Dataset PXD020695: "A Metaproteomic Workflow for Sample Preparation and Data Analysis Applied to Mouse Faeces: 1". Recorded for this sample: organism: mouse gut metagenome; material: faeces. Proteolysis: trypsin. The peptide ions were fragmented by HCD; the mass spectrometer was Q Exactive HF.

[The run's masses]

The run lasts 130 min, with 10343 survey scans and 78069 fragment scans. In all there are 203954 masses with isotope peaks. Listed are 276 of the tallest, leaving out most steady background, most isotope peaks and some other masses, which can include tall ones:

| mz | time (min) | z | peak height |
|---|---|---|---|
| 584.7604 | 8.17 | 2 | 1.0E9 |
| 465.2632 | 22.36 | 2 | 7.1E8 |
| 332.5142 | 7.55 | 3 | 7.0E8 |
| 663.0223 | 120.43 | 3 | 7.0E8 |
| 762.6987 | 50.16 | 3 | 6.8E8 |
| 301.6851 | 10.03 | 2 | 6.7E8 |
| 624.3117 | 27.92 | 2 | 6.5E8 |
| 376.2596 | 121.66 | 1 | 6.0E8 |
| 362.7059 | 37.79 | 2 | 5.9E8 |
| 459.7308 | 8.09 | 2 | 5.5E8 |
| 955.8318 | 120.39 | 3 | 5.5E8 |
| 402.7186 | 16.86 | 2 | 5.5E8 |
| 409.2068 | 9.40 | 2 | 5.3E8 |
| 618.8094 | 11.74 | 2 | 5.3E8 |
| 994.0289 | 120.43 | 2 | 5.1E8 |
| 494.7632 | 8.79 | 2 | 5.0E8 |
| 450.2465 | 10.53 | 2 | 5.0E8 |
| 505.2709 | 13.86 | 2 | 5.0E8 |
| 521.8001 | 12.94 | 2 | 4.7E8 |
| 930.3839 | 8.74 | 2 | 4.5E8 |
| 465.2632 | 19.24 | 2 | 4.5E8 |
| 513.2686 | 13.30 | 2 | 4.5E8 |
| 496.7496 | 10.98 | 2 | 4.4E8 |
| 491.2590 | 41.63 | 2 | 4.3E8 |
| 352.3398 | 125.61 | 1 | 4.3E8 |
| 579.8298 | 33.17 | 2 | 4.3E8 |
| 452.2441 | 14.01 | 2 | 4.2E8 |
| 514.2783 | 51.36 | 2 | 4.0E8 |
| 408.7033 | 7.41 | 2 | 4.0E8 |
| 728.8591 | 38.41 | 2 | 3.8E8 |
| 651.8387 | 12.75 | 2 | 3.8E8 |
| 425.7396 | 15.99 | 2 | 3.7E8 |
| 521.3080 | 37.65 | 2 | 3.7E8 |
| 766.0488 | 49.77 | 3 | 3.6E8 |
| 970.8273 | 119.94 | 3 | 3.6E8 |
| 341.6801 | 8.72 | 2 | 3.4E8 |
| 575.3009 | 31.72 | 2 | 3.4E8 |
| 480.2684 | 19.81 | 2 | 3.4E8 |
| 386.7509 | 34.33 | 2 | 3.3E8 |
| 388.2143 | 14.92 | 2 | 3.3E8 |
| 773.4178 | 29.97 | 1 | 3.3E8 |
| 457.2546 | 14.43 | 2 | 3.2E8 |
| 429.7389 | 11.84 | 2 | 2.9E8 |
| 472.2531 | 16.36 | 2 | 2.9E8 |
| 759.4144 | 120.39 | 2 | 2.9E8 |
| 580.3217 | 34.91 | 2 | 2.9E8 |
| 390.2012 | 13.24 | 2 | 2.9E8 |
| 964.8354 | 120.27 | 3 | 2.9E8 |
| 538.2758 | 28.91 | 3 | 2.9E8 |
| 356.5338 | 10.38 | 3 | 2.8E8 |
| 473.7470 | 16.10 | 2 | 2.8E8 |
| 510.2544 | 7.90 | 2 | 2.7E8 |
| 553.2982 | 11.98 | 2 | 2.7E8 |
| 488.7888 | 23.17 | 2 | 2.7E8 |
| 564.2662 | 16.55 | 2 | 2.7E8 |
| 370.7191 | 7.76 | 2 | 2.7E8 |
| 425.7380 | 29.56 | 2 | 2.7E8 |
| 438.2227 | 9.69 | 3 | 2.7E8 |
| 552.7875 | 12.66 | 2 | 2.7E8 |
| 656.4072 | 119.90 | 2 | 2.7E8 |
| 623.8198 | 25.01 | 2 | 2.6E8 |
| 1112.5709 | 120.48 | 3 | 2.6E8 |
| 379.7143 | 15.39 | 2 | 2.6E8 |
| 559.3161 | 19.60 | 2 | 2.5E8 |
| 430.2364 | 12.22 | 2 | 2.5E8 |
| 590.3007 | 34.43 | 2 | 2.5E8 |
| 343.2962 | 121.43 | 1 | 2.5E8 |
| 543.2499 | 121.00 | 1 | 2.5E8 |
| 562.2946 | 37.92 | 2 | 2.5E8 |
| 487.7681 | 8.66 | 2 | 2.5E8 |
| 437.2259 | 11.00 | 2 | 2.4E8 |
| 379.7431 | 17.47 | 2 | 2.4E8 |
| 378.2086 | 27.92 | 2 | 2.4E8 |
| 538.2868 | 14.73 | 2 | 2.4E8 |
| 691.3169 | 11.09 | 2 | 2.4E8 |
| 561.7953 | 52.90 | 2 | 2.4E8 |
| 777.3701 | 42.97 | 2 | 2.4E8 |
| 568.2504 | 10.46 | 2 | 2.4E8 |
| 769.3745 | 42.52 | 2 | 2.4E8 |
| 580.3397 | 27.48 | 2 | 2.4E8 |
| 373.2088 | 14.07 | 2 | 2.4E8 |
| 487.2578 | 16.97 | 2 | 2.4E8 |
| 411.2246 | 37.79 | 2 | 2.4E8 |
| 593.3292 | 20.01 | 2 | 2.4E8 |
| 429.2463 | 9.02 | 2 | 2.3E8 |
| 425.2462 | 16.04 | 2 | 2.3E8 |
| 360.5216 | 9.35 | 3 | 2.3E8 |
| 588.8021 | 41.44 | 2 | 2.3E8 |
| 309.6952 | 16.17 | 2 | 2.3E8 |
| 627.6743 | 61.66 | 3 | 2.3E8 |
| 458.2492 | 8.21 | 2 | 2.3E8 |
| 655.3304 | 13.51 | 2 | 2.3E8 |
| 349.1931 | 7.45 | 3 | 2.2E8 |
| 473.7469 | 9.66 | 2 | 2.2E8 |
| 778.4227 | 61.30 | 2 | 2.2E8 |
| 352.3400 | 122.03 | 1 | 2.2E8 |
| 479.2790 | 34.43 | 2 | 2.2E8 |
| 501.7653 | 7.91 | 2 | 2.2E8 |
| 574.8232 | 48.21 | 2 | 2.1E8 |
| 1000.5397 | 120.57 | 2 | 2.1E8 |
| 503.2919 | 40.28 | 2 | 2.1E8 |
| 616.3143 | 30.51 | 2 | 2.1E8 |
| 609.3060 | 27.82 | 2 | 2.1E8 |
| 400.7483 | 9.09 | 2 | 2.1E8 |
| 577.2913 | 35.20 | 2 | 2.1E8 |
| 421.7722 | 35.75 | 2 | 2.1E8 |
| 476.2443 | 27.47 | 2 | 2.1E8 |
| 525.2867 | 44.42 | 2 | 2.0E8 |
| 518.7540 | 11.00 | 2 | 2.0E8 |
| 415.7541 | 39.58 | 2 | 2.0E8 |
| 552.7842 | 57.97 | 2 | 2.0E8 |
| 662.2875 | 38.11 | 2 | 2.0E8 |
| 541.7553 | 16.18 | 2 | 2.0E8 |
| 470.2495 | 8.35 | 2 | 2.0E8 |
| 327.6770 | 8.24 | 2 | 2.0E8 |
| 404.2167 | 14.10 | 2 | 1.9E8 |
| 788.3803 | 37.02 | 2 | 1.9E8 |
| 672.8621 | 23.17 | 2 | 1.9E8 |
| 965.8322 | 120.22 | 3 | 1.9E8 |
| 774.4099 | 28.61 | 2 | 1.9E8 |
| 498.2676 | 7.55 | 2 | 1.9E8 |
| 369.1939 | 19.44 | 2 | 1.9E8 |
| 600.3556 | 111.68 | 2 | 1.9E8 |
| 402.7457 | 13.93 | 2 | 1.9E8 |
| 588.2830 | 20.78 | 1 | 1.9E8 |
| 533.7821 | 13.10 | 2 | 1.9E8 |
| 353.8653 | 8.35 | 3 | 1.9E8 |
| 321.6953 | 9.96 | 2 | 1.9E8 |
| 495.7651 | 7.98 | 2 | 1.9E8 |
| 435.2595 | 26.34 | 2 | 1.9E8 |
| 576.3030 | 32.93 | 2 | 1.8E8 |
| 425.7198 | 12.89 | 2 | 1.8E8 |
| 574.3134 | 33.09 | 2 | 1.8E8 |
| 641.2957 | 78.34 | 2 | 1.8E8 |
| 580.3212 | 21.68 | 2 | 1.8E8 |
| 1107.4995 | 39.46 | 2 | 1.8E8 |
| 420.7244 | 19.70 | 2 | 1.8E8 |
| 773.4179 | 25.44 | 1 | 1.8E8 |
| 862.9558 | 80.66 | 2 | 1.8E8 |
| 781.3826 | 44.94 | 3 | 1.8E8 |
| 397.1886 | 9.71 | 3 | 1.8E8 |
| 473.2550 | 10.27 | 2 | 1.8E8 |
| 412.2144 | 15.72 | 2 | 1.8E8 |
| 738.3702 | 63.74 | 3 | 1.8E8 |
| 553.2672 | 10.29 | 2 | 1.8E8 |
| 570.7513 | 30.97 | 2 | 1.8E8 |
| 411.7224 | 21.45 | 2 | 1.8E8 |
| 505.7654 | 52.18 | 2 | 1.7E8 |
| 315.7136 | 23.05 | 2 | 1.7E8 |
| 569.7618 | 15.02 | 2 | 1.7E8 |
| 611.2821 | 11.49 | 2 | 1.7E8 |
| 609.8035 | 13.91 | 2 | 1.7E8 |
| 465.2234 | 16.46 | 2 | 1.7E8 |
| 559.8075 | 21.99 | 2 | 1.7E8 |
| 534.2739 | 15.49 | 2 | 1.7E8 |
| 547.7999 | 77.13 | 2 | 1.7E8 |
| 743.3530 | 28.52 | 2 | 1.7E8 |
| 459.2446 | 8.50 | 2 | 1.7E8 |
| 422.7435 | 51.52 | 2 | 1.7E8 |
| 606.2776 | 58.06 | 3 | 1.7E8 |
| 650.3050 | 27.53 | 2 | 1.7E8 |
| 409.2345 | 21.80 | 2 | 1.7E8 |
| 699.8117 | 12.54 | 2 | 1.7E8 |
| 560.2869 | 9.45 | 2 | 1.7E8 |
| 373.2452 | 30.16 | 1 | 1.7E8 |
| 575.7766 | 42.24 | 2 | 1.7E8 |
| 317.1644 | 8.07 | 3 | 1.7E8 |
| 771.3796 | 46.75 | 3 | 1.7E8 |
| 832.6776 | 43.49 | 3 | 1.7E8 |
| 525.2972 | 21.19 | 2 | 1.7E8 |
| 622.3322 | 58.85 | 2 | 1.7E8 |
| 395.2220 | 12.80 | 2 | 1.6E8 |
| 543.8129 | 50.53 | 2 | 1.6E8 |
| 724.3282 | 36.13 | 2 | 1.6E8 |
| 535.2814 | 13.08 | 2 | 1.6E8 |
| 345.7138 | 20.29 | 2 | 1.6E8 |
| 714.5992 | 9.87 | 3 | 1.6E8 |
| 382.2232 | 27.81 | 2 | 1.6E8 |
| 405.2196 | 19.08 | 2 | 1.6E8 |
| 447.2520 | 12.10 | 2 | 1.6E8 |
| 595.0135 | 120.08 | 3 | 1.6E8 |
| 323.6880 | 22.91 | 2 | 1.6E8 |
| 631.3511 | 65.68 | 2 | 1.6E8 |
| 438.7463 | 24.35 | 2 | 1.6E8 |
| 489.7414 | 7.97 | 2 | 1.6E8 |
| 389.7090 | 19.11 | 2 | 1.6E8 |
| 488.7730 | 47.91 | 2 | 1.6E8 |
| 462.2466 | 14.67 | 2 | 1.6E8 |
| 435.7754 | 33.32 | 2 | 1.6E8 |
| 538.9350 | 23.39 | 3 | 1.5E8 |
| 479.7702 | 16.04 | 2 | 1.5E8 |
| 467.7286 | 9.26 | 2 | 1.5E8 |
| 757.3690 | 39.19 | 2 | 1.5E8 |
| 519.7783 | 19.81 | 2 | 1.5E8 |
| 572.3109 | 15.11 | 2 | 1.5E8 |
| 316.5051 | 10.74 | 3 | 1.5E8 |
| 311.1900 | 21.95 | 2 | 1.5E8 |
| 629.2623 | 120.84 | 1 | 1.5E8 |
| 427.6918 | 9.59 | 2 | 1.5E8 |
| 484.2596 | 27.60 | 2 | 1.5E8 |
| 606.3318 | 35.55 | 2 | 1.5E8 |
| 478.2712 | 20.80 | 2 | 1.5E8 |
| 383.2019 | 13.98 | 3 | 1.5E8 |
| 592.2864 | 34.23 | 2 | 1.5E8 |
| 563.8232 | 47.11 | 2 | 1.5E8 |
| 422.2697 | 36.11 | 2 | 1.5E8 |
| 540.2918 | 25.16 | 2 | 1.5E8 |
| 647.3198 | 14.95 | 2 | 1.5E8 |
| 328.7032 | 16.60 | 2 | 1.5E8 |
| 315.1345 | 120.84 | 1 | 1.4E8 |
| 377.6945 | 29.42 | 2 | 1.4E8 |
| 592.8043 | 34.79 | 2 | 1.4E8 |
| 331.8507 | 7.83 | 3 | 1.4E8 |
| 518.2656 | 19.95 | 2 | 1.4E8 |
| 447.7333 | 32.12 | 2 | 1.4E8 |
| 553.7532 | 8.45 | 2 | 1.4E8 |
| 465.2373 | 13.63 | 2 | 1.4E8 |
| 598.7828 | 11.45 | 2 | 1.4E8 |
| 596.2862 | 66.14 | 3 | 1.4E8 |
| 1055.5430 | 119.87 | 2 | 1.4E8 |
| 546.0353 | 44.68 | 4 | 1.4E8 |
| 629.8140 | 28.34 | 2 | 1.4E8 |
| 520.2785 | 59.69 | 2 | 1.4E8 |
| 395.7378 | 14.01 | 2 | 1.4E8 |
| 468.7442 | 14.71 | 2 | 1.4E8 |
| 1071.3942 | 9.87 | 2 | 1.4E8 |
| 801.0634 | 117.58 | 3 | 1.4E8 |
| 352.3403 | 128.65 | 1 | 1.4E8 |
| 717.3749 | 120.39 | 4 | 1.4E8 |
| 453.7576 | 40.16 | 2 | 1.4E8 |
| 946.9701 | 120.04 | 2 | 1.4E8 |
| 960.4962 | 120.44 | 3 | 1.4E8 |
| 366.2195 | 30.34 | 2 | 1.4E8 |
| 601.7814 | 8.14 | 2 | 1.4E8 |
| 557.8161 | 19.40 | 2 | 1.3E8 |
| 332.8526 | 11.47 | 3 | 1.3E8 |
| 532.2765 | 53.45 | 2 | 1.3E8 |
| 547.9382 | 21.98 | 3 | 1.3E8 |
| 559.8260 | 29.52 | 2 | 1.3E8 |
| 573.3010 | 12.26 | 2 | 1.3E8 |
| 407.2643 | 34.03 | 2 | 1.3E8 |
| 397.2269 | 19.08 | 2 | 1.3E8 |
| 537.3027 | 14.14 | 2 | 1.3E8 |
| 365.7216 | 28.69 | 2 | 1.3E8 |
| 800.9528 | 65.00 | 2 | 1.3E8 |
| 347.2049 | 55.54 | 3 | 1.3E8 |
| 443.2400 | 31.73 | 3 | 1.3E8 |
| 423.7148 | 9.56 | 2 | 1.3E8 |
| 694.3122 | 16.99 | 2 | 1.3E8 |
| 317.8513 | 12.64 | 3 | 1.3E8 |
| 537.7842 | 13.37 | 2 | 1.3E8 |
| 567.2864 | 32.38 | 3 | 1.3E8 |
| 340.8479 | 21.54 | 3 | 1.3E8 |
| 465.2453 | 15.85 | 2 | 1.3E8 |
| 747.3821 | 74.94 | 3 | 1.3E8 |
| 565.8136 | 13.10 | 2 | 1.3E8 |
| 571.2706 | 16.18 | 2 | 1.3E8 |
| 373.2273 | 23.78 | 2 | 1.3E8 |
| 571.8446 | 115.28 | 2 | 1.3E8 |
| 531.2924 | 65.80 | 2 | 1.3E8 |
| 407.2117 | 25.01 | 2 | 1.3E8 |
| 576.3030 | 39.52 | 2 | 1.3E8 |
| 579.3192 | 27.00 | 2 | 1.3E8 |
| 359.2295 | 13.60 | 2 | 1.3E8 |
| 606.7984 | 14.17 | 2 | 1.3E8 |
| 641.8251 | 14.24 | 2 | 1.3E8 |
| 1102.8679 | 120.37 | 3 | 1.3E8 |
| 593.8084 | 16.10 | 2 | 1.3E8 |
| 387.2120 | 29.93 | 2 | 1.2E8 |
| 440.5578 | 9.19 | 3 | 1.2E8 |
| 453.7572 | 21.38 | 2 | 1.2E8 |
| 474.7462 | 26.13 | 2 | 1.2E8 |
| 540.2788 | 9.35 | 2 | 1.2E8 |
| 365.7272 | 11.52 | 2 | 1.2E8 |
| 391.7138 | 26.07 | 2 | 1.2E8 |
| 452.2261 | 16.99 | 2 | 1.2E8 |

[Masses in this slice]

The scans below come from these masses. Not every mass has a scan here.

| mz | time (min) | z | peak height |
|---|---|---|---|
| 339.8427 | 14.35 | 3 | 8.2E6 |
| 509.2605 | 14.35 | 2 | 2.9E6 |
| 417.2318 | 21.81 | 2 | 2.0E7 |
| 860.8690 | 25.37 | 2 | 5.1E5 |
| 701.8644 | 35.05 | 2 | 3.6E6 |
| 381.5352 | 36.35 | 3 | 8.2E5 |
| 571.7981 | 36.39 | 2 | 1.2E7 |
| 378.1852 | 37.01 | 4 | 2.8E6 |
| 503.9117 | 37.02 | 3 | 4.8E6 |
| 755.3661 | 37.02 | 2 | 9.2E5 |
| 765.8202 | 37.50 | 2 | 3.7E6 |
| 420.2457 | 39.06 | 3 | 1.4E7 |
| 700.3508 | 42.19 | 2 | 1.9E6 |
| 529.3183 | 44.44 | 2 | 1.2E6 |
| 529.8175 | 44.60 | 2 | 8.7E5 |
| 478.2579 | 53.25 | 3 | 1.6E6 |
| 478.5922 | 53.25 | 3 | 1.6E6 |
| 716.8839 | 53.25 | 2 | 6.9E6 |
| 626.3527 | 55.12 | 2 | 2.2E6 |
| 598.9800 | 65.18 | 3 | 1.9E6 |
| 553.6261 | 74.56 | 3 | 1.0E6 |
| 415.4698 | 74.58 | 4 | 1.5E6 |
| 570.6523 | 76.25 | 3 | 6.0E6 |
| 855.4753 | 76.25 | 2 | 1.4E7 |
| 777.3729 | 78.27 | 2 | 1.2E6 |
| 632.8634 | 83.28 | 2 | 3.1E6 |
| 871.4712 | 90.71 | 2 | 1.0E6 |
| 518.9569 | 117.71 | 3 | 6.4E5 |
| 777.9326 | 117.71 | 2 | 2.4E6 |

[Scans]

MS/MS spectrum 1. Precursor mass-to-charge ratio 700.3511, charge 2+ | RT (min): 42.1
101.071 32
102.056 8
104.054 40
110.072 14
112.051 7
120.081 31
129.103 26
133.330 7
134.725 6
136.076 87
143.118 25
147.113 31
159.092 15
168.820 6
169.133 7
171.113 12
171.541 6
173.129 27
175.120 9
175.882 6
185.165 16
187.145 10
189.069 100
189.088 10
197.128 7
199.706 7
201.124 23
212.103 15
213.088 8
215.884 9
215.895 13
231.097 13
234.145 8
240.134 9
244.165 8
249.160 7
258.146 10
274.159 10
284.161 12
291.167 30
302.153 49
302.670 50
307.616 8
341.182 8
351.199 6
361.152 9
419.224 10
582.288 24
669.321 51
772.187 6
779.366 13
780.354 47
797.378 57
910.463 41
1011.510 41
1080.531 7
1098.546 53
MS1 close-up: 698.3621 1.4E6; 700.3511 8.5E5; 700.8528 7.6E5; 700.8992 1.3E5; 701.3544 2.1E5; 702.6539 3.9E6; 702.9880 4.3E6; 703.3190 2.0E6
Best candidate: MGISTIQSYQGSK
Reliability: 99%
Other possibilities: nothing close
Annotation: 189.069 = b2, 136.076 = imm(Y), 797.378 = y7, 1098.546 = y10, 669.321 = y6, 302.153 = b3, 780.354 = y7-NH3, 910.463 = y8, 1011.510 = y9, 104.054 = imm(M), 101.071 = imm(Q), 147.113 = y1, 291.167 = y3, 173.129 = int(IS-CO), 129.103 = y1-H2O, 143.118 = int(GI-CO), 582.288 = y5, 201.124 = int(IS), 779.366 = y7-H2O, 171.113 = int(GI), 419.224 = y4, 258.146 = int(GIS), 189.088 = int(ST), 274.159 = a3, 240.134 = int(GIS-H2O), 234.145 = y2, 1080.531 = y10-H2O

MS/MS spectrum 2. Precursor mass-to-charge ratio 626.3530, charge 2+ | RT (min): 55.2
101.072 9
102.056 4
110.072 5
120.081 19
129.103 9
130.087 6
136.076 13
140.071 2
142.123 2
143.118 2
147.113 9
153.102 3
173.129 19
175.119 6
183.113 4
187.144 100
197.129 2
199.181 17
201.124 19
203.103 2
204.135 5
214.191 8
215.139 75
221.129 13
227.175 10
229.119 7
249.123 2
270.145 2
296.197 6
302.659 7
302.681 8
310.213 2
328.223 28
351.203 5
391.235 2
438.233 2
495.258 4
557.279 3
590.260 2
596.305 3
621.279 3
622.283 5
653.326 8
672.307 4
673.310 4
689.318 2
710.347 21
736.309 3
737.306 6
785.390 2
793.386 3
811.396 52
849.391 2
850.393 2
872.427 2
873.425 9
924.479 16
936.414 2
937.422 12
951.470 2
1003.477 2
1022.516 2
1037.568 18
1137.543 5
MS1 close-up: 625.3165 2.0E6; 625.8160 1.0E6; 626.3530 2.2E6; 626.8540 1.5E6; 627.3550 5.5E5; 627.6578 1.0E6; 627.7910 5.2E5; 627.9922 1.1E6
Best candidate: TILITGGTGSFGK
Reliability: 99%
Other possibilities: nothing close
Annotation: 187.144 = a2, 215.139 = b2, 811.396 = y9, 328.223 = b3, 710.347 = y8, 120.081 = imm(F), 1037.568 = y11, 199.181 = int(IL-CO), 924.479 = y10, 227.175 = int(IL), 147.113 = y1, 129.103 = y1-H2O, 653.326 = y7, 130.087 = y1-NH3, 204.135 = y2, 351.203 = y3, 495.258 = y5, 596.305 = y6, 793.386 = y9-H2O, 438.233 = y4, 310.213 = b3-H2O, 197.129 = b2-H2O

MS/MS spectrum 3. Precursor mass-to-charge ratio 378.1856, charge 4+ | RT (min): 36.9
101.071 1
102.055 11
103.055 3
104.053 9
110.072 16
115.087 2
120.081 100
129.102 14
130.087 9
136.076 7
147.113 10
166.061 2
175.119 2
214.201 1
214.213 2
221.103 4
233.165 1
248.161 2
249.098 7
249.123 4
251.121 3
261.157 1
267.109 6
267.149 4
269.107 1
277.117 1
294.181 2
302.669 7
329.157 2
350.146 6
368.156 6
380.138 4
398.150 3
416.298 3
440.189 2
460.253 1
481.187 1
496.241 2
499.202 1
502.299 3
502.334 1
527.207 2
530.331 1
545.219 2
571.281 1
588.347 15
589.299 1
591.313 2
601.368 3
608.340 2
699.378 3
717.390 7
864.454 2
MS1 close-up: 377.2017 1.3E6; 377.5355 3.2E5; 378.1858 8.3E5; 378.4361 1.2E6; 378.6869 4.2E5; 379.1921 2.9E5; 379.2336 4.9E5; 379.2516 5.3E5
Best candidate: TEHMFFEGDRIK
Reliability: 99%
Other possibilities: nothing close
Annotation: 120.081 = imm(F), 110.072 = imm(H), 588.347 = y5, 129.102 = y1-H2O, 102.055 = imm(E), 147.113 = y1, 130.087 = y1-NH3, 104.053 = imm(M), 249.098 = int(EH-H2O), 717.390 = y6, 368.156 = b3, 267.109 = int(EH), 350.146 = b3-H2O, 249.123 = int(FE-CO), 380.138 = int(EHM-H2O), 398.150 = int(EHM), 699.378 = y6-H2O, 416.298 = y3, 329.157 = int(GDR), 864.454 = y7, 545.219 = int(EHMF), 277.117 = int(FE), 499.202 = b4, 269.107 = int(HM), 481.187 = b4-H2O

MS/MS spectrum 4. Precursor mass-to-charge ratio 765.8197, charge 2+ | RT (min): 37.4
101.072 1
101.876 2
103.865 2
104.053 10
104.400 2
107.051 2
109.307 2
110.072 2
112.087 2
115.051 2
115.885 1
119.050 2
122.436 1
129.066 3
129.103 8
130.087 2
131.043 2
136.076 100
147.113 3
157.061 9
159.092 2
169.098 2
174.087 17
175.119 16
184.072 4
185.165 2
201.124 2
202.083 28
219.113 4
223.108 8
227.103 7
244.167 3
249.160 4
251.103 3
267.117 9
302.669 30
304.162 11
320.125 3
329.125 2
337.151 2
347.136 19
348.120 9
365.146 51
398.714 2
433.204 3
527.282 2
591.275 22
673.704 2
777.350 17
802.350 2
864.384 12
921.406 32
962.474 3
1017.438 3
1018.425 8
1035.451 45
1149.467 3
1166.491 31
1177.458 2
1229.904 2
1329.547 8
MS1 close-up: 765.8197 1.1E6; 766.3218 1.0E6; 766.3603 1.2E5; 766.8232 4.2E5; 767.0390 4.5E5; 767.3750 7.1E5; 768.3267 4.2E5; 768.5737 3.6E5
Best candidate: NSYMNGSWGTEER
Reliability: 99%
Other possibilities: nothing close
Annotation: 136.076 = imm(Y), 365.146 = b3, 1035.451 = y9, 921.406 = y8, 1166.491 = y10, 202.083 = b2, 591.275 = y5, 347.136 = b3-H2O, 777.350 = y6, 174.087 = a2, 175.119 = y1, 864.384 = y7, 304.162 = y2, 104.053 = imm(M), 348.120 = b3-NH3, 1329.547 = y11, 1018.425 = y9-NH3, 223.108 = int(SY-CO), 184.072 = b2-H2O, 1149.467 = y10-NH3, 433.204 = y3, 251.103 = int(SY), 1017.438 = y9-H2O, 159.092 = imm(W), 337.151 = a3, 112.087 = imm(R-NH3)

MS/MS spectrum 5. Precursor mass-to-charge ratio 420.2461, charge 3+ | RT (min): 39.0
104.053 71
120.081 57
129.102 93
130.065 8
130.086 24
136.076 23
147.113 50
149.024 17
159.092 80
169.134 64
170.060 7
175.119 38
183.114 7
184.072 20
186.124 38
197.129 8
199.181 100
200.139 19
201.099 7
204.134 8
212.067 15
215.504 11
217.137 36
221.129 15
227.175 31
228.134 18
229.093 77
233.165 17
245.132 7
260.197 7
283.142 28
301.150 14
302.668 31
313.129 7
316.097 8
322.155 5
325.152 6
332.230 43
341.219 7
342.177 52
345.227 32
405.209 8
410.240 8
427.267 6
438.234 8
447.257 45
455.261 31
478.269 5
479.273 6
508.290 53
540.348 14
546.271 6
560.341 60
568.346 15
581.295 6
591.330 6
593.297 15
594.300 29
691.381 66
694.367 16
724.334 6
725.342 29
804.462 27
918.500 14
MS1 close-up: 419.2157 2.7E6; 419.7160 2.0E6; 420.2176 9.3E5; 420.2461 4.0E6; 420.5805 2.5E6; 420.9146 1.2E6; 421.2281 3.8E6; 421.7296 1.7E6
Best candidate: LINNIMLDGKK
Reliability: 99%
Other possibilities: nothing close
Annotation: 199.181 = a2, 129.102 = y1-H2O, 104.053 = imm(M), 691.381 = y6, 560.341 = y5, 342.177 = int(INN), 147.113 = y1, 447.257 = y4, 332.230 = y3, 227.175 = b2, 455.261 = b4, 804.462 = y7, 130.086 = y1-NH3, 568.346 = b5, 301.150 = int(DGK), 918.500 = y8, 540.348 = a5, 438.234 = b4-NH3, 341.219 = b3, 427.267 = a4

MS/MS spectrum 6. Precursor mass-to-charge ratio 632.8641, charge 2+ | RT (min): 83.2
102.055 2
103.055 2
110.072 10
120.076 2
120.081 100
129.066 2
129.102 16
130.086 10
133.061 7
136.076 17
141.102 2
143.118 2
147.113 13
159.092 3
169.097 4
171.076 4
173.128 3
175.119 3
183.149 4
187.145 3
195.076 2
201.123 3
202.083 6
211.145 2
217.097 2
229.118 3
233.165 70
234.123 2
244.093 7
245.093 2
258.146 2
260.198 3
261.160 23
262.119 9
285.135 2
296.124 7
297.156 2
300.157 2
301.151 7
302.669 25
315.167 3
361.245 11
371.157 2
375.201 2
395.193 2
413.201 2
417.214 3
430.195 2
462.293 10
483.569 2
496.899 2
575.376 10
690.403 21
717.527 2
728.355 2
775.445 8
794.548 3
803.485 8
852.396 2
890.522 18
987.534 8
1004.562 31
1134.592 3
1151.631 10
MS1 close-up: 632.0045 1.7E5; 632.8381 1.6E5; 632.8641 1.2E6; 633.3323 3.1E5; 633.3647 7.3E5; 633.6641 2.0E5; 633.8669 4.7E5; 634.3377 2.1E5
Best candidate: IFNSIDLTTLK
Reliability: 99%
Other possibilities: nothing close
Annotation: 120.081 = imm(F), 233.165 = a2, 1004.562 = y9, 261.160 = b2, 690.403 = y6, 890.522 = y8, 129.102 = y1-H2O, 147.113 = y1, 361.245 = y3, 462.293 = y4, 1151.631 = y10, 575.376 = y5, 130.086 = y1-NH3, 262.119 = int(FN), 803.485 = y7, 202.083 = int(NS), 260.198 = y2, 201.123 = int(SI), 173.128 = int(SI-CO), 315.167 = int(NSI), 229.118 = int(ID), 234.123 = int(FN-CO), 375.201 = b3, 430.195 = int(NSID), 297.156 = int(NSI-H2O)

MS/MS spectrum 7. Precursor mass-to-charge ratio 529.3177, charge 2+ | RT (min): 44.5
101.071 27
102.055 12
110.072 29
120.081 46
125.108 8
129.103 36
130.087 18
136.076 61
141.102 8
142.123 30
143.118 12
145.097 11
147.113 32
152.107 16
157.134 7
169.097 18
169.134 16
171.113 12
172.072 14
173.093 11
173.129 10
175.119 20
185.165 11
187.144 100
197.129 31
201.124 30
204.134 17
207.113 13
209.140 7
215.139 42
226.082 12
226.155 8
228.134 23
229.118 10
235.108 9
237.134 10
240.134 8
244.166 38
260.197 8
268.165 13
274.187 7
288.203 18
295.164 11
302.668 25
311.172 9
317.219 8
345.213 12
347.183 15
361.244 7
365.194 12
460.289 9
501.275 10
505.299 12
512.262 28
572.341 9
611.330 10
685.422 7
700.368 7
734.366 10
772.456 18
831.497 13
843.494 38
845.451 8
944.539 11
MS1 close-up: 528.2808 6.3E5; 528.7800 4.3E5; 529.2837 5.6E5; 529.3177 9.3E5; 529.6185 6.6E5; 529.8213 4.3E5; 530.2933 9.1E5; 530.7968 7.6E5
Best candidate: LTASINLTPK
Reliability: 99%
Other possibilities: nothing close
Annotation: 187.144 = a2, 215.139 = b2, 244.166 = y2, 843.494 = y8, 129.103 = y1-H2O, 147.113 = y1, 197.129 = b2-H2O, 772.456 = y7, 130.087 = y1-NH3, 268.165 = b3-H2O, 345.213 = y3, 944.539 = y9, 572.341 = y5, 226.155 = y2-H2O, 685.422 = y6

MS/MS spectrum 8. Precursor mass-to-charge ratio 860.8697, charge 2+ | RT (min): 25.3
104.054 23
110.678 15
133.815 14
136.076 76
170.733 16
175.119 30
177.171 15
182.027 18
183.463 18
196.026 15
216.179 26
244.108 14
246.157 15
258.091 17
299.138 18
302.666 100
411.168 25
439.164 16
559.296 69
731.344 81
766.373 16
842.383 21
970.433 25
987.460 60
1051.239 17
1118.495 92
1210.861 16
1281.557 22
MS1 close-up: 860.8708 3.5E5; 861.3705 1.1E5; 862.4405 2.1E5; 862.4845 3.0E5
Best candidate: MGSYYMQQGDNAQAR as its M+1 isotope
Reliability: 99%
Other possibilities: nothing close
Annotation: 1118.495 = y10, 731.344 = y7, 136.076 = imm(Y), 559.296 = y5, 987.460 = y9, 175.119 = y1, 970.433 = y9-NH3, 411.168 = a4, 104.054 = imm(M), 1281.557 = y11, 842.383 = y8-NH3, 258.091 = b3-H2O, 439.164 = b4, 246.157 = y2

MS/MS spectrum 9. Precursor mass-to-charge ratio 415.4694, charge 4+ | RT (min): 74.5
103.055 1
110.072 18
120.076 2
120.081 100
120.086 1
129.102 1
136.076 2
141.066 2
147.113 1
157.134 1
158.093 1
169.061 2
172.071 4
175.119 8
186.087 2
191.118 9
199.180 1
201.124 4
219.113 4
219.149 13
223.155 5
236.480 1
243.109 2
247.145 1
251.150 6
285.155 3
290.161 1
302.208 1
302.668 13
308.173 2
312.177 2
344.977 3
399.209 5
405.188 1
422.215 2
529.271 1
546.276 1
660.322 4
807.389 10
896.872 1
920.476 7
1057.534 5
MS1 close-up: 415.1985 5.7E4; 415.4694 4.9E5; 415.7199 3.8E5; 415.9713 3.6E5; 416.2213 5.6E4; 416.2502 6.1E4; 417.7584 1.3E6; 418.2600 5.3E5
Best candidate: VFANGIHLFNFSHR
Reliability: 99%
Other possibilities: nothing close
Annotation: 120.081 = imm(F), 110.072 = imm(H), 219.149 = a2, 807.389 = y6, 191.118 = int(FA-CO), 175.119 = y1, 920.476 = y7, 251.150 = int(IH), 399.209 = y3, 1057.534 = y8, 223.155 = int(IH-CO), 172.071 = int(NG), 219.113 = int(FA), 660.322 = y5, 285.155 = int(NGI), 308.173 = int(GIH), 243.109 = int(ANG), 312.177 = y2, 422.215 = int(NGIH), 186.087 = int(AN), 546.276 = y4, 247.145 = b2, 529.271 = y8++, 158.093 = y1-NH3

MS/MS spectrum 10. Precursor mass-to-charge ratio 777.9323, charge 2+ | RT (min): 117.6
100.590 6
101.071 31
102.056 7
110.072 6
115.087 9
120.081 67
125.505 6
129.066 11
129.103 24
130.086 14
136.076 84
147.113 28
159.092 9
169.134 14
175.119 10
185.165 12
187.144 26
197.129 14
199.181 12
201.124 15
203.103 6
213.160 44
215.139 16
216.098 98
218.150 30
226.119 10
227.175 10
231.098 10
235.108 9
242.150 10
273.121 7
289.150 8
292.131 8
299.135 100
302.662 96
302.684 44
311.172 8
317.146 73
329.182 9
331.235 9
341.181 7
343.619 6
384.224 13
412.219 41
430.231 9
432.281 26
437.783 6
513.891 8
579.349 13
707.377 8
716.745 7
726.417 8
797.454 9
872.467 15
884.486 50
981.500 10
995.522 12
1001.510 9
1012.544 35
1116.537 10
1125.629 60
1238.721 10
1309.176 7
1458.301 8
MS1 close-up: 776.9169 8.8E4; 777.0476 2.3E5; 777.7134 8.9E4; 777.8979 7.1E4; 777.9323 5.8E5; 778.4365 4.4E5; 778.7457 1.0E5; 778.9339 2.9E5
Best candidate: TNTILQSAFFTLAK
Reliability: 99%
Other possibilities: nothing close
Annotation: 299.135 = b3-H2O, 216.098 = b2, 317.146 = b3, 120.081 = imm(F), 1125.629 = y10, 884.486 = y8, 412.219 = b4-H2O, 1012.544 = y9, 101.071 = imm(Q), 218.150 = y2, 147.113 = y1, 432.281 = y4, 187.144 = int(TI-CO), 129.103 = y1-H2O, 215.139 = int(TI), 201.124 = y2-NH3, 130.086 = y1-NH3, 197.129 = int(TI-H2O), 579.349 = y5, 199.181 = int(IL-CO), 995.522 = y9-NH3, 227.175 = int(IL), 242.150 = int(LQ), 1238.721 = y11, 797.454 = y7, 430.231 = b4, 331.235 = y3, 329.182 = int(NTI), 726.417 = y6, 311.172 = int(NTI-H2O), 289.150 = a3

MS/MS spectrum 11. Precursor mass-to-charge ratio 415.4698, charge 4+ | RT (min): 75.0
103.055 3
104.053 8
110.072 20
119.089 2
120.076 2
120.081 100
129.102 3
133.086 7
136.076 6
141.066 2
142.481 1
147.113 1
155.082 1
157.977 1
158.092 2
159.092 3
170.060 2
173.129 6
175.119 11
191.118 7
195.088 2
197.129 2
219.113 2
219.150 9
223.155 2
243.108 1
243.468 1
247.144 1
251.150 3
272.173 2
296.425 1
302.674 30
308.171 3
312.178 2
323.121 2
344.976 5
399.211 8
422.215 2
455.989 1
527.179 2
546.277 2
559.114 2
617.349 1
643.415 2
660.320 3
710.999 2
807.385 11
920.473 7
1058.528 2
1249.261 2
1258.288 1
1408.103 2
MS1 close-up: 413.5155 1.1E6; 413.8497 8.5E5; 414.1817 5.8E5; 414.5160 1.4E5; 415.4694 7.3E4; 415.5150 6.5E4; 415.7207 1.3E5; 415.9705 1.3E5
Same precursor as scan 9. Recurring here: that scan's b2, y1, y2, y3, y4, y5, y6 and y7.
Best candidate: VFANGIHLFNFSHR
Reliability: 99%
Other possibilities: nothing close
Annotation: 120.081 = imm(F), 110.072 = imm(H), 807.385 = y6, 175.119 = y1, 219.150 = a2, 399.211 = y3, 191.118 = int(FA-CO), 920.473 = y7, 308.171 = int(GIH), 251.150 = int(IH), 660.320 = y5, 219.113 = int(FA), 223.155 = int(IH-CO), 158.092 = y1-NH3, 422.215 = int(NGIH), 546.277 = y4, 312.178 = y2, 247.144 = b2, 243.108 = int(ANG)

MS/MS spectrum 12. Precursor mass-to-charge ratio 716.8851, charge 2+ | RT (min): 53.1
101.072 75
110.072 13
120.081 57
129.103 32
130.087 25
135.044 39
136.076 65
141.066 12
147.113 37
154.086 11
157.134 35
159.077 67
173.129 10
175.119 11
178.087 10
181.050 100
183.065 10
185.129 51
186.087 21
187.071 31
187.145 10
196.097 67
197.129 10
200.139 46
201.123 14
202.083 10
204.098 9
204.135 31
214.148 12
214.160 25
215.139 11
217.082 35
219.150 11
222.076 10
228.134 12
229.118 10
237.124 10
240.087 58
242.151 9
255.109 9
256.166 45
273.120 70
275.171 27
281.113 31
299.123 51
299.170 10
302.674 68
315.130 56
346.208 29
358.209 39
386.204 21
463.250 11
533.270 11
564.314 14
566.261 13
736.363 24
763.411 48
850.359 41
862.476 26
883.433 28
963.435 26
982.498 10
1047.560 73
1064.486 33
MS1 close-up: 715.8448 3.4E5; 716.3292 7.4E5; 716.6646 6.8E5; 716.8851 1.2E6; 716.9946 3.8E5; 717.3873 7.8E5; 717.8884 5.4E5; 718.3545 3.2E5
Best candidate: ASNIGQVAQFAAAGK
Reliability: 99%
Other possibilities: nothing close
Annotation: 101.072 = imm(Q), 1047.560 = y11, 273.120 = b3, 159.077 = b2, 120.081 = imm(F), 763.411 = y8, 358.209 = a4, 147.113 = y1, 129.103 = y1-H2O, 204.135 = y2, 346.208 = y4, 275.171 = y3, 862.476 = y9, 130.087 = y1-NH3, 386.204 = b4, 564.314 = y6, 141.066 = b2-H2O, 299.170 = int(IGQ), 255.109 = b3-H2O

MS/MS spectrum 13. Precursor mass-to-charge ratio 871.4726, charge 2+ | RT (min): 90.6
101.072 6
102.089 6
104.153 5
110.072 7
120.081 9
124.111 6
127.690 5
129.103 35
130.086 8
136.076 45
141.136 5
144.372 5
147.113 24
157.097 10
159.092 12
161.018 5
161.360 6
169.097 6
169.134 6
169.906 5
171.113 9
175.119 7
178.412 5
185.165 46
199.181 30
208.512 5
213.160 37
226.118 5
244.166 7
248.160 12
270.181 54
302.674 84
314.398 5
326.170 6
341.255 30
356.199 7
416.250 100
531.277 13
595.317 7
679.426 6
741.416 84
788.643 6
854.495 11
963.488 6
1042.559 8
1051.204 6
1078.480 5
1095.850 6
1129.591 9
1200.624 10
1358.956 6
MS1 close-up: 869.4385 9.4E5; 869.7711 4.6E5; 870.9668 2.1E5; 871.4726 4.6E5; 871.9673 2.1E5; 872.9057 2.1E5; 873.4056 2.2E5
Best candidate: VLGVGDASGMLPIDPATK as its M+1 isotope
Reliability: 99%
Other possibilities: nothing close
Annotation: 416.250 = y4, 741.416 = y7, 270.181 = b3, 185.165 = a2, 213.160 = b2, 129.103 = y1-H2O, 147.113 = y1, 531.277 = y5, 248.160 = y2, 854.495 = y8, 157.097 = int(GV), 1200.624 = y12, 1129.591 = y11, 171.113 = int(LG), 1042.559 = y10, 130.086 = y1-NH3, 169.097 = int(PA), 326.170 = int(PID)

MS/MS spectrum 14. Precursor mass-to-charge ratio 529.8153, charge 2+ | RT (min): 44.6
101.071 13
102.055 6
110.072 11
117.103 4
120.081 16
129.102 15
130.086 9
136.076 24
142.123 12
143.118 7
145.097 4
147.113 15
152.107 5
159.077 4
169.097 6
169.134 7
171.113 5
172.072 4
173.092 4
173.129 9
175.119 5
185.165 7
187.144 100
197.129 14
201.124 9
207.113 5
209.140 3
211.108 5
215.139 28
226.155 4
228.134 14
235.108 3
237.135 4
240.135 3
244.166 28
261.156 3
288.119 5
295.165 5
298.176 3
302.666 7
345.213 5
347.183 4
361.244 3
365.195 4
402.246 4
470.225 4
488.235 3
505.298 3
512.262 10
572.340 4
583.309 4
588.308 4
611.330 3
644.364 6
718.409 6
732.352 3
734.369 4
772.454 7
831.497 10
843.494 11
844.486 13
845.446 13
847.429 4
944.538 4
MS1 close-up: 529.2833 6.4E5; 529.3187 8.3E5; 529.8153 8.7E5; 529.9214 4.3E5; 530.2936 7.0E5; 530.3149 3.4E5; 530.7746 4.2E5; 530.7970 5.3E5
Best candidate: LTASINLTPK as its M+1 isotope
Reliability: 99%
Other possibilities: nothing close
Annotation: 187.144 = a2, 244.166 = y2, 215.139 = b2, 129.102 = y1-H2O, 147.113 = y1, 197.129 = b2-H2O, 843.494 = y8, 130.086 = y1-NH3, 772.454 = y7, 345.213 = y3, 583.309 = b6-NH3, 226.155 = y2-H2O, 944.538 = y9, 572.340 = y5

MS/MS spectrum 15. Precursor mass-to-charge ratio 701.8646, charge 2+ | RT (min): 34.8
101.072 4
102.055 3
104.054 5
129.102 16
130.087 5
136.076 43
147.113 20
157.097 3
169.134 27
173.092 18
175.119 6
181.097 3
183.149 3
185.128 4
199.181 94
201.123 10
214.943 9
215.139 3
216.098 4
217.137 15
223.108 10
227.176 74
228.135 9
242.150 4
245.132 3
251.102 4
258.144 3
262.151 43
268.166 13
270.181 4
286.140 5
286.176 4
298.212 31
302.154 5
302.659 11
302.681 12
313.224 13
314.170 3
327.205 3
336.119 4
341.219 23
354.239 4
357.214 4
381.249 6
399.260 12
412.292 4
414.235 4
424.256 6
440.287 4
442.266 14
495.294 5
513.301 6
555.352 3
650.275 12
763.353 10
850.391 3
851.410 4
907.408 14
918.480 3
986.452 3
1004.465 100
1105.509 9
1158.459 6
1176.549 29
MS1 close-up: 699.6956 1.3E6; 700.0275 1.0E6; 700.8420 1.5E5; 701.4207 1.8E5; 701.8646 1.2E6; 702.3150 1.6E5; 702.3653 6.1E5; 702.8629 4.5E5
Best candidate: IIATPGSLGESDSR
Reliability: 99%
Other possibilities: nothing close
Annotation: 1004.465 = y10, 199.181 = a2, 227.176 = b2, 262.151 = y2, 298.212 = b3, 1176.549 = y12, 173.092 = int(AT), 907.408 = y9, 268.166 = int(IAT-H2O), 650.275 = y6, 399.260 = b4, 201.123 = int(SL), 763.353 = y7, 1105.509 = y11, 175.119 = y1, 381.249 = b4-H2O, 286.176 = int(IAT), 185.128 = int(IA), 258.144 = int(GSL), 850.391 = y8, 986.452 = y10-H2O, 102.055 = imm(E)

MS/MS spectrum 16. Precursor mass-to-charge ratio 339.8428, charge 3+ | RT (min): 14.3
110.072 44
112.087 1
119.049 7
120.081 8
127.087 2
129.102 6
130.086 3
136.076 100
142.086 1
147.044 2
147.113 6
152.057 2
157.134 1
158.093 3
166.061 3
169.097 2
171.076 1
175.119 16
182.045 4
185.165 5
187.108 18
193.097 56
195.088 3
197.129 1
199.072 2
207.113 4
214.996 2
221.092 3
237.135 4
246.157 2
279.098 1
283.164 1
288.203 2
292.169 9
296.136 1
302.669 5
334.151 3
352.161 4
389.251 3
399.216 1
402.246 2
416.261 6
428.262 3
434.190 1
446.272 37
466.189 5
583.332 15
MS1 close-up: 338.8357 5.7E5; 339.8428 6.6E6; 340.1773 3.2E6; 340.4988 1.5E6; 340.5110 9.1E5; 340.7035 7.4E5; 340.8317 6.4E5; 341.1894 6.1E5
Best candidate: GYDVHGTIR
Reliability: 99%
Other possibilities: nothing close
Annotation: 136.076 = imm(Y), 193.097 = a2, 110.072 = imm(H), 446.272 = y4, 175.119 = y1, 583.332 = y5, 292.169 = y5++, 352.161 = int(DVH), 237.135 = int(VH), 158.093 = y1-NH3, 389.251 = y3, 195.088 = int(HG), 428.262 = y4-H2O, 221.092 = b2, 288.203 = y2, 296.136 = int(HGT), 399.216 = y7++, 279.098 = int(YD), 112.087 = imm(R-NH3), 283.164 = y5-H2O++

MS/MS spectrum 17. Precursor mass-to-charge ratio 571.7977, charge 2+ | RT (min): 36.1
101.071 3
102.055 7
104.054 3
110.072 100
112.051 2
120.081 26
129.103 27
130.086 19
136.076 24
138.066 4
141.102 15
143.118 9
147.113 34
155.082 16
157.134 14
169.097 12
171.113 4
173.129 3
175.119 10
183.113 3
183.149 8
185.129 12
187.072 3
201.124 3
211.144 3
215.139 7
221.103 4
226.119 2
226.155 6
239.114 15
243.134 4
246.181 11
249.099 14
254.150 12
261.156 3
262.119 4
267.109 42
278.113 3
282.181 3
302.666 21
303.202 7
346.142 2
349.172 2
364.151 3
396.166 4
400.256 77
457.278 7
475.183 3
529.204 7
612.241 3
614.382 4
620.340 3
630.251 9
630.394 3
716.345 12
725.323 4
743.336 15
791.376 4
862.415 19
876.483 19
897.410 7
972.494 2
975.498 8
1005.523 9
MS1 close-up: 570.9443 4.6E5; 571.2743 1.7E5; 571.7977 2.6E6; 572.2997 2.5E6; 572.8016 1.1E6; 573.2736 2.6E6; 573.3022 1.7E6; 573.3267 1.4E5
Best candidate: HEFDTIPGVK
Reliability: 99%
Other possibilities: nothing close
Annotation: 110.072 = imm(H), 400.256 = y4, 267.109 = b2, 147.113 = y1, 129.103 = y1-H2O, 120.081 = imm(F), 130.086 = y1-NH3, 876.483 = y8, 155.082 = int(PG), 743.336 = b6, 239.114 = a2, 249.099 = b2-H2O, 254.150 = int(PGV), 246.181 = y2, 630.251 = b5, 1005.523 = y9, 183.149 = int(IP-CO), 215.139 = int(TI), 102.055 = imm(E), 303.202 = y3, 897.410 = b8, 529.204 = b4, 725.323 = b6-H2O, 614.382 = y6, 396.166 = b3-H2O, 211.144 = int(IP), 612.241 = b5-H2O, 364.151 = int(FDT), 346.142 = int(FDT-H2O)

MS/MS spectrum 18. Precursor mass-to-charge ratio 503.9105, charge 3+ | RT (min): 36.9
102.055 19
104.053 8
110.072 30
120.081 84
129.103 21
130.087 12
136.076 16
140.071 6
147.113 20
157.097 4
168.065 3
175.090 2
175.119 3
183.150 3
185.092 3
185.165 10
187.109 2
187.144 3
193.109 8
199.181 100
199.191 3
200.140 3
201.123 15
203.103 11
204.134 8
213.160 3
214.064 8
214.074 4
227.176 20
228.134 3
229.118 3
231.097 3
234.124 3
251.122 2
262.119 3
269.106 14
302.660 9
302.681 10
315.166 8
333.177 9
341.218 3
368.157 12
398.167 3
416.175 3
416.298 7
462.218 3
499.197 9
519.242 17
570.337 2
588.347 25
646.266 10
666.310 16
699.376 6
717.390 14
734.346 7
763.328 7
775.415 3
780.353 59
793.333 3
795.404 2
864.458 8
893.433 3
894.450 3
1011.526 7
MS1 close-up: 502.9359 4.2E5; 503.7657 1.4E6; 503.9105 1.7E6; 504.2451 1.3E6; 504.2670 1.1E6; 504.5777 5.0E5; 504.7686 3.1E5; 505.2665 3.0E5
Same neutral mass as scan 3, in a different charge state and at about the same time. The peaks in common include that scan's b3, b4, y1, y3, y5, y6 and y7.
Best candidate: TEHMFFEGDRIK
Reliability: 99%
Other possibilities: nothing close
Annotation: 120.081 = imm(F), 110.072 = imm(H), 588.347 = y5, 129.103 = y1-H2O, 147.113 = y1, 102.055 = imm(E), 717.390 = y6, 368.157 = b3, 130.087 = y1-NH3, 203.103 = a2, 646.266 = b5, 499.197 = b4, 864.458 = y7, 104.053 = imm(M), 416.298 = y3, 1011.526 = y8, 699.376 = y6-H2O, 231.097 = b2, 200.140 = y3-NH3++, 416.175 = int(HMF), 793.333 = b6, 570.337 = y5-H2O

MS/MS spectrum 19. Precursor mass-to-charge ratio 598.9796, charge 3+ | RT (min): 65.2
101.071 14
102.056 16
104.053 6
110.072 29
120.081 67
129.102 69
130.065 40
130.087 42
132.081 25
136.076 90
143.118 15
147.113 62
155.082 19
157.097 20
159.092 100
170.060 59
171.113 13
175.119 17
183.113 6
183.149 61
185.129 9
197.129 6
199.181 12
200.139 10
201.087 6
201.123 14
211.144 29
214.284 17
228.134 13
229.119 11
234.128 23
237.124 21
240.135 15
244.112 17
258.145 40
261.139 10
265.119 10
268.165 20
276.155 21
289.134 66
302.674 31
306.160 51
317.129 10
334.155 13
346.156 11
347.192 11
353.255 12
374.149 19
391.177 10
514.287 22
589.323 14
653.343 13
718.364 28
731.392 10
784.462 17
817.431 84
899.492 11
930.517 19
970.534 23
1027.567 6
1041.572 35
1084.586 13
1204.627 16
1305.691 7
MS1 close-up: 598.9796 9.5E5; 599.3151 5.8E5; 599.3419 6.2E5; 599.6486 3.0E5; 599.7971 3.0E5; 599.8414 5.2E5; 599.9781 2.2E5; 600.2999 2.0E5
Best candidate: WFGVTYAADRPGVVEK
Reliability: 99%
Other possibilities: nothing close
Annotation: 159.092 = imm(W), 136.076 = imm(Y), 129.102 = y1-H2O, 120.081 = imm(F), 147.113 = y1, 306.160 = a2, 130.087 = y1-NH3, 258.145 = y2-H2O, 1041.572 = y10, 970.534 = y9, 514.287 = y5-NH3, 276.155 = y2, 237.124 = int(TY-CO), 157.097 = int(GV), 155.082 = int(PG), 784.462 = y7, 1204.627 = y11, 102.056 = imm(E), 201.123 = int(VT), 334.155 = b2, 653.343 = y12++, 229.119 = int(VE), 899.492 = y8, 731.392 = y14++, 391.177 = b3, 265.119 = int(TY), 1305.691 = y12, 183.113 = int(VT-H2O)

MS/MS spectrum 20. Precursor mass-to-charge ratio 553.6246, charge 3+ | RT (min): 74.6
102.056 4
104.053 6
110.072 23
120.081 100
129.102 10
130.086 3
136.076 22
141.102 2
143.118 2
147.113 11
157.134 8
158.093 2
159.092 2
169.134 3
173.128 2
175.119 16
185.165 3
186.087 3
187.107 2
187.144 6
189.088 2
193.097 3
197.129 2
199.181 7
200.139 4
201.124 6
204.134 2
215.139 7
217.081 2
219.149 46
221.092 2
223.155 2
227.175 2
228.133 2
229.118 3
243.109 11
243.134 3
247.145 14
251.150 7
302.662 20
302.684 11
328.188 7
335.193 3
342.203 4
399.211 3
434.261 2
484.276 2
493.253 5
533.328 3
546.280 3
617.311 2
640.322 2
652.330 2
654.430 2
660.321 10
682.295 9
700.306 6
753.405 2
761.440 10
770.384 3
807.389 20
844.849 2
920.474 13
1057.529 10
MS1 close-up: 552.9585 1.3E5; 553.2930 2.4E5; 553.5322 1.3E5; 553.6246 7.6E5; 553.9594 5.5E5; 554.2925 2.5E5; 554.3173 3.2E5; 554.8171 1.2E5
The same neutral mass as scan 11, at another charge and at about the same time. Shared peaks include scan 11's b2, y1, y3, y4, y5, y6 and y7.
Best candidate: VFANGIHLFNFSHR
Reliability: 99%
Other possibilities: nothing close
Annotation: 120.081 = imm(F), 219.149 = a2, 110.072 = imm(H), 807.389 = y6, 175.119 = y1, 247.145 = b2, 920.474 = y7, 243.109 = int(ANG), 1057.529 = y8, 660.321 = y5, 251.150 = int(IH), 546.280 = y4, 186.087 = int(AN), 399.211 = y3, 223.155 = int(IH-CO), 158.093 = y1-NH3

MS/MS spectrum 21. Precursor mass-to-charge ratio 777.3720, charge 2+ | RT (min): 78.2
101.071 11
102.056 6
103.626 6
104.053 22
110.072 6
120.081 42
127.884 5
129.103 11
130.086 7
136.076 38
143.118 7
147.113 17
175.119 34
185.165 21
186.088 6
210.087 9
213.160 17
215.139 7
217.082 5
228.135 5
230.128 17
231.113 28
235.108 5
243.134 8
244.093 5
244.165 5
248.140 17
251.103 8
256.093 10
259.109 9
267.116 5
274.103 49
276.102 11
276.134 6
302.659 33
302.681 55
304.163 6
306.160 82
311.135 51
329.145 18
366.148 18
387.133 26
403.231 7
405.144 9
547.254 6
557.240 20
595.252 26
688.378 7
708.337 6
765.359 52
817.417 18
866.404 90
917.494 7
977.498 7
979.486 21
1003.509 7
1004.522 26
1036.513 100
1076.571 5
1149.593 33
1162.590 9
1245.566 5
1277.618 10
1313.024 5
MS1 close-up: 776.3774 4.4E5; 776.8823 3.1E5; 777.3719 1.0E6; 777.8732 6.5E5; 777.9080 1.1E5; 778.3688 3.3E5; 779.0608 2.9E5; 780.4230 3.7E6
Best candidate: ESGMLGITGISSDMR
Reliability: 99%
Other possibilities: nothing close
Annotation: 1036.513 = y10, 866.404 = y8, 306.160 = y2, 765.359 = y7, 274.103 = b3, 175.119 = y1, 1149.593 = y11, 387.133 = b4-H2O, 595.252 = y5, 104.053 = imm(M), 979.486 = y9, 557.240 = b6-H2O, 276.102 = int(SGM), 256.093 = b3-H2O, 405.144 = b4, 215.139 = int(IT), 708.337 = y6, 102.056 = a1, 217.082 = b2

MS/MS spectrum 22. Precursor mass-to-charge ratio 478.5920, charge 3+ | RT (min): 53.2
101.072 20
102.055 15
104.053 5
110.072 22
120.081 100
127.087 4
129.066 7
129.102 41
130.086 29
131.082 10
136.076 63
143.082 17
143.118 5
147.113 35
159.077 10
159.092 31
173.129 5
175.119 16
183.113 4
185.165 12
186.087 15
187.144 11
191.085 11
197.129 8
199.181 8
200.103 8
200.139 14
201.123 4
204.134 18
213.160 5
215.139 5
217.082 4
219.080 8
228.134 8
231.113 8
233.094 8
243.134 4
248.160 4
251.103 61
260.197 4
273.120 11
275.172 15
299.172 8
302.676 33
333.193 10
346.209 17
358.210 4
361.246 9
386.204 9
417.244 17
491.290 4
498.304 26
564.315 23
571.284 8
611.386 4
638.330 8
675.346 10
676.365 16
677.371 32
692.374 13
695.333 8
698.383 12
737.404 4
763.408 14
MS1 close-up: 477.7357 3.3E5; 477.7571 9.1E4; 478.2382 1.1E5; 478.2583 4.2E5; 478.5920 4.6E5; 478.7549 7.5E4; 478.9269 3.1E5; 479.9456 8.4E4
Best candidate: ASNIGQVAQFAAAGK as its M+1 isotope
Reliability: 99%
Other possibilities: nothing close
Annotation: 120.081 = imm(F), 129.102 = y1-H2O, 147.113 = y1, 130.086 = y1-NH3, 564.315 = y6, 101.072 = imm(Q), 204.134 = y2, 417.244 = y5, 346.209 = y4, 275.172 = y3, 763.408 = y8, 692.374 = y7, 273.120 = b3, 675.346 = y7-NH3, 131.082 = a2, 159.077 = b2, 386.204 = b4, 299.172 = int(IGQ), 200.103 = int(AAG), 571.284 = b6, 358.210 = a4

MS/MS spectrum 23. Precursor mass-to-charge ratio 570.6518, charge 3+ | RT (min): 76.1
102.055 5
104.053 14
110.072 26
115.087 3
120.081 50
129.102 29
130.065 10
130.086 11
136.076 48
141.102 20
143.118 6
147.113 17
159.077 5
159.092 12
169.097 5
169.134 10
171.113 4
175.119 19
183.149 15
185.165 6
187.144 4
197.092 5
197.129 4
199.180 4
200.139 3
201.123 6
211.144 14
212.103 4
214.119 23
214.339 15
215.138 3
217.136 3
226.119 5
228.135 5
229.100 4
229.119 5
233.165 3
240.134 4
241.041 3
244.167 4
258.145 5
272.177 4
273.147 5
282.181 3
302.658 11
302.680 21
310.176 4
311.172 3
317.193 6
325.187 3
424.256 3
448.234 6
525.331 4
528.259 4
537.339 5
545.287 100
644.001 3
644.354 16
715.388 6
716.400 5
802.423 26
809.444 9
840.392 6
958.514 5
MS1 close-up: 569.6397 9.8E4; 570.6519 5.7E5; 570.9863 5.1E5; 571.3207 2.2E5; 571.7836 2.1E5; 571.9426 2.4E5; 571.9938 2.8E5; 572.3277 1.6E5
Best candidate: VNPLIGSAGVSAVPMAAR
Reliability: 99%
Other possibilities: nothing close
Annotation: 545.287 = y5, 802.423 = y8, 214.119 = b2, 175.119 = y1, 644.354 = y6, 104.053 = imm(M), 809.444 = b9, 317.193 = y3, 715.388 = y7, 448.234 = y4, 228.135 = int(AGV), 258.145 = int(IGS), 197.092 = b2-NH3, 537.339 = b5, 958.514 = y10, 273.147 = y5++, 240.134 = int(IGS-H2O), 528.259 = y5-NH3, 325.187 = int(NPL), 311.172 = b3, 424.256 = b4

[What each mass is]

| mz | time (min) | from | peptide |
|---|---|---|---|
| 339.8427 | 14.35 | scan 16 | GYDVHGTIR |
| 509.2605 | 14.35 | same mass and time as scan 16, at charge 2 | GYDVHGTIR |
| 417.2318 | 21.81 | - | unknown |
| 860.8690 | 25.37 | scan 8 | MGSYYMQQGDNAQAR as its M+1 isotope |
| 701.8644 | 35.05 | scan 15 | IIATPGSLGESDSR |
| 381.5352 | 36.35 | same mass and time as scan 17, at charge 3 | HEFDTIPGVK |
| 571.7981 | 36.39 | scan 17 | HEFDTIPGVK |
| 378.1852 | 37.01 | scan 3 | TEHMFFEGDRIK |
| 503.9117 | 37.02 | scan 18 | TEHMFFEGDRIK |
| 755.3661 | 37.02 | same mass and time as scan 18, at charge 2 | TEHMFFEGDRIK |
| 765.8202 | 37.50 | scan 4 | NSYMNGSWGTEER |
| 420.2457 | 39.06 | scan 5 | LINNIMLDGKK |
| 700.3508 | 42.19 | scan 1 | MGISTIQSYQGSK |
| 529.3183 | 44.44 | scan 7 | LTASINLTPK |
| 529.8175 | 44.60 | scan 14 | LTASINLTPK as its M+1 isotope |
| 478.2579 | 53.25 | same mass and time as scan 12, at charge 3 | ASNIGQVAQFAAAGK |
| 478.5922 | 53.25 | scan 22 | ASNIGQVAQFAAAGK as its M+1 isotope |
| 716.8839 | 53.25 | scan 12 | ASNIGQVAQFAAAGK |
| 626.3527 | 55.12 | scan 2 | TILITGGTGSFGK |
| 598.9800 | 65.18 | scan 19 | WFGVTYAADRPGVVEK |
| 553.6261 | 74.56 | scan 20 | VFANGIHLFNFSHR |
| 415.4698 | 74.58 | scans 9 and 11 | VFANGIHLFNFSHR |
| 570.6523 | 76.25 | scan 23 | VNPLIGSAGVSAVPMAAR |
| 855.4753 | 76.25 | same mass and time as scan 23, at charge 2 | VNPLIGSAGVSAVPMAAR |
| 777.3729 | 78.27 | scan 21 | ESGMLGITGISSDMR |
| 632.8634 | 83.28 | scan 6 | IFNSIDLTTLK |
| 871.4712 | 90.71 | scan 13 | VLGVGDASGMLPIDPATK as its M+1 isotope |
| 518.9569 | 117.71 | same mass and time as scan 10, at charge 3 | TNTILQSAFFTLAK |
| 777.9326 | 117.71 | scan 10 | TNTILQSAFFTLAK |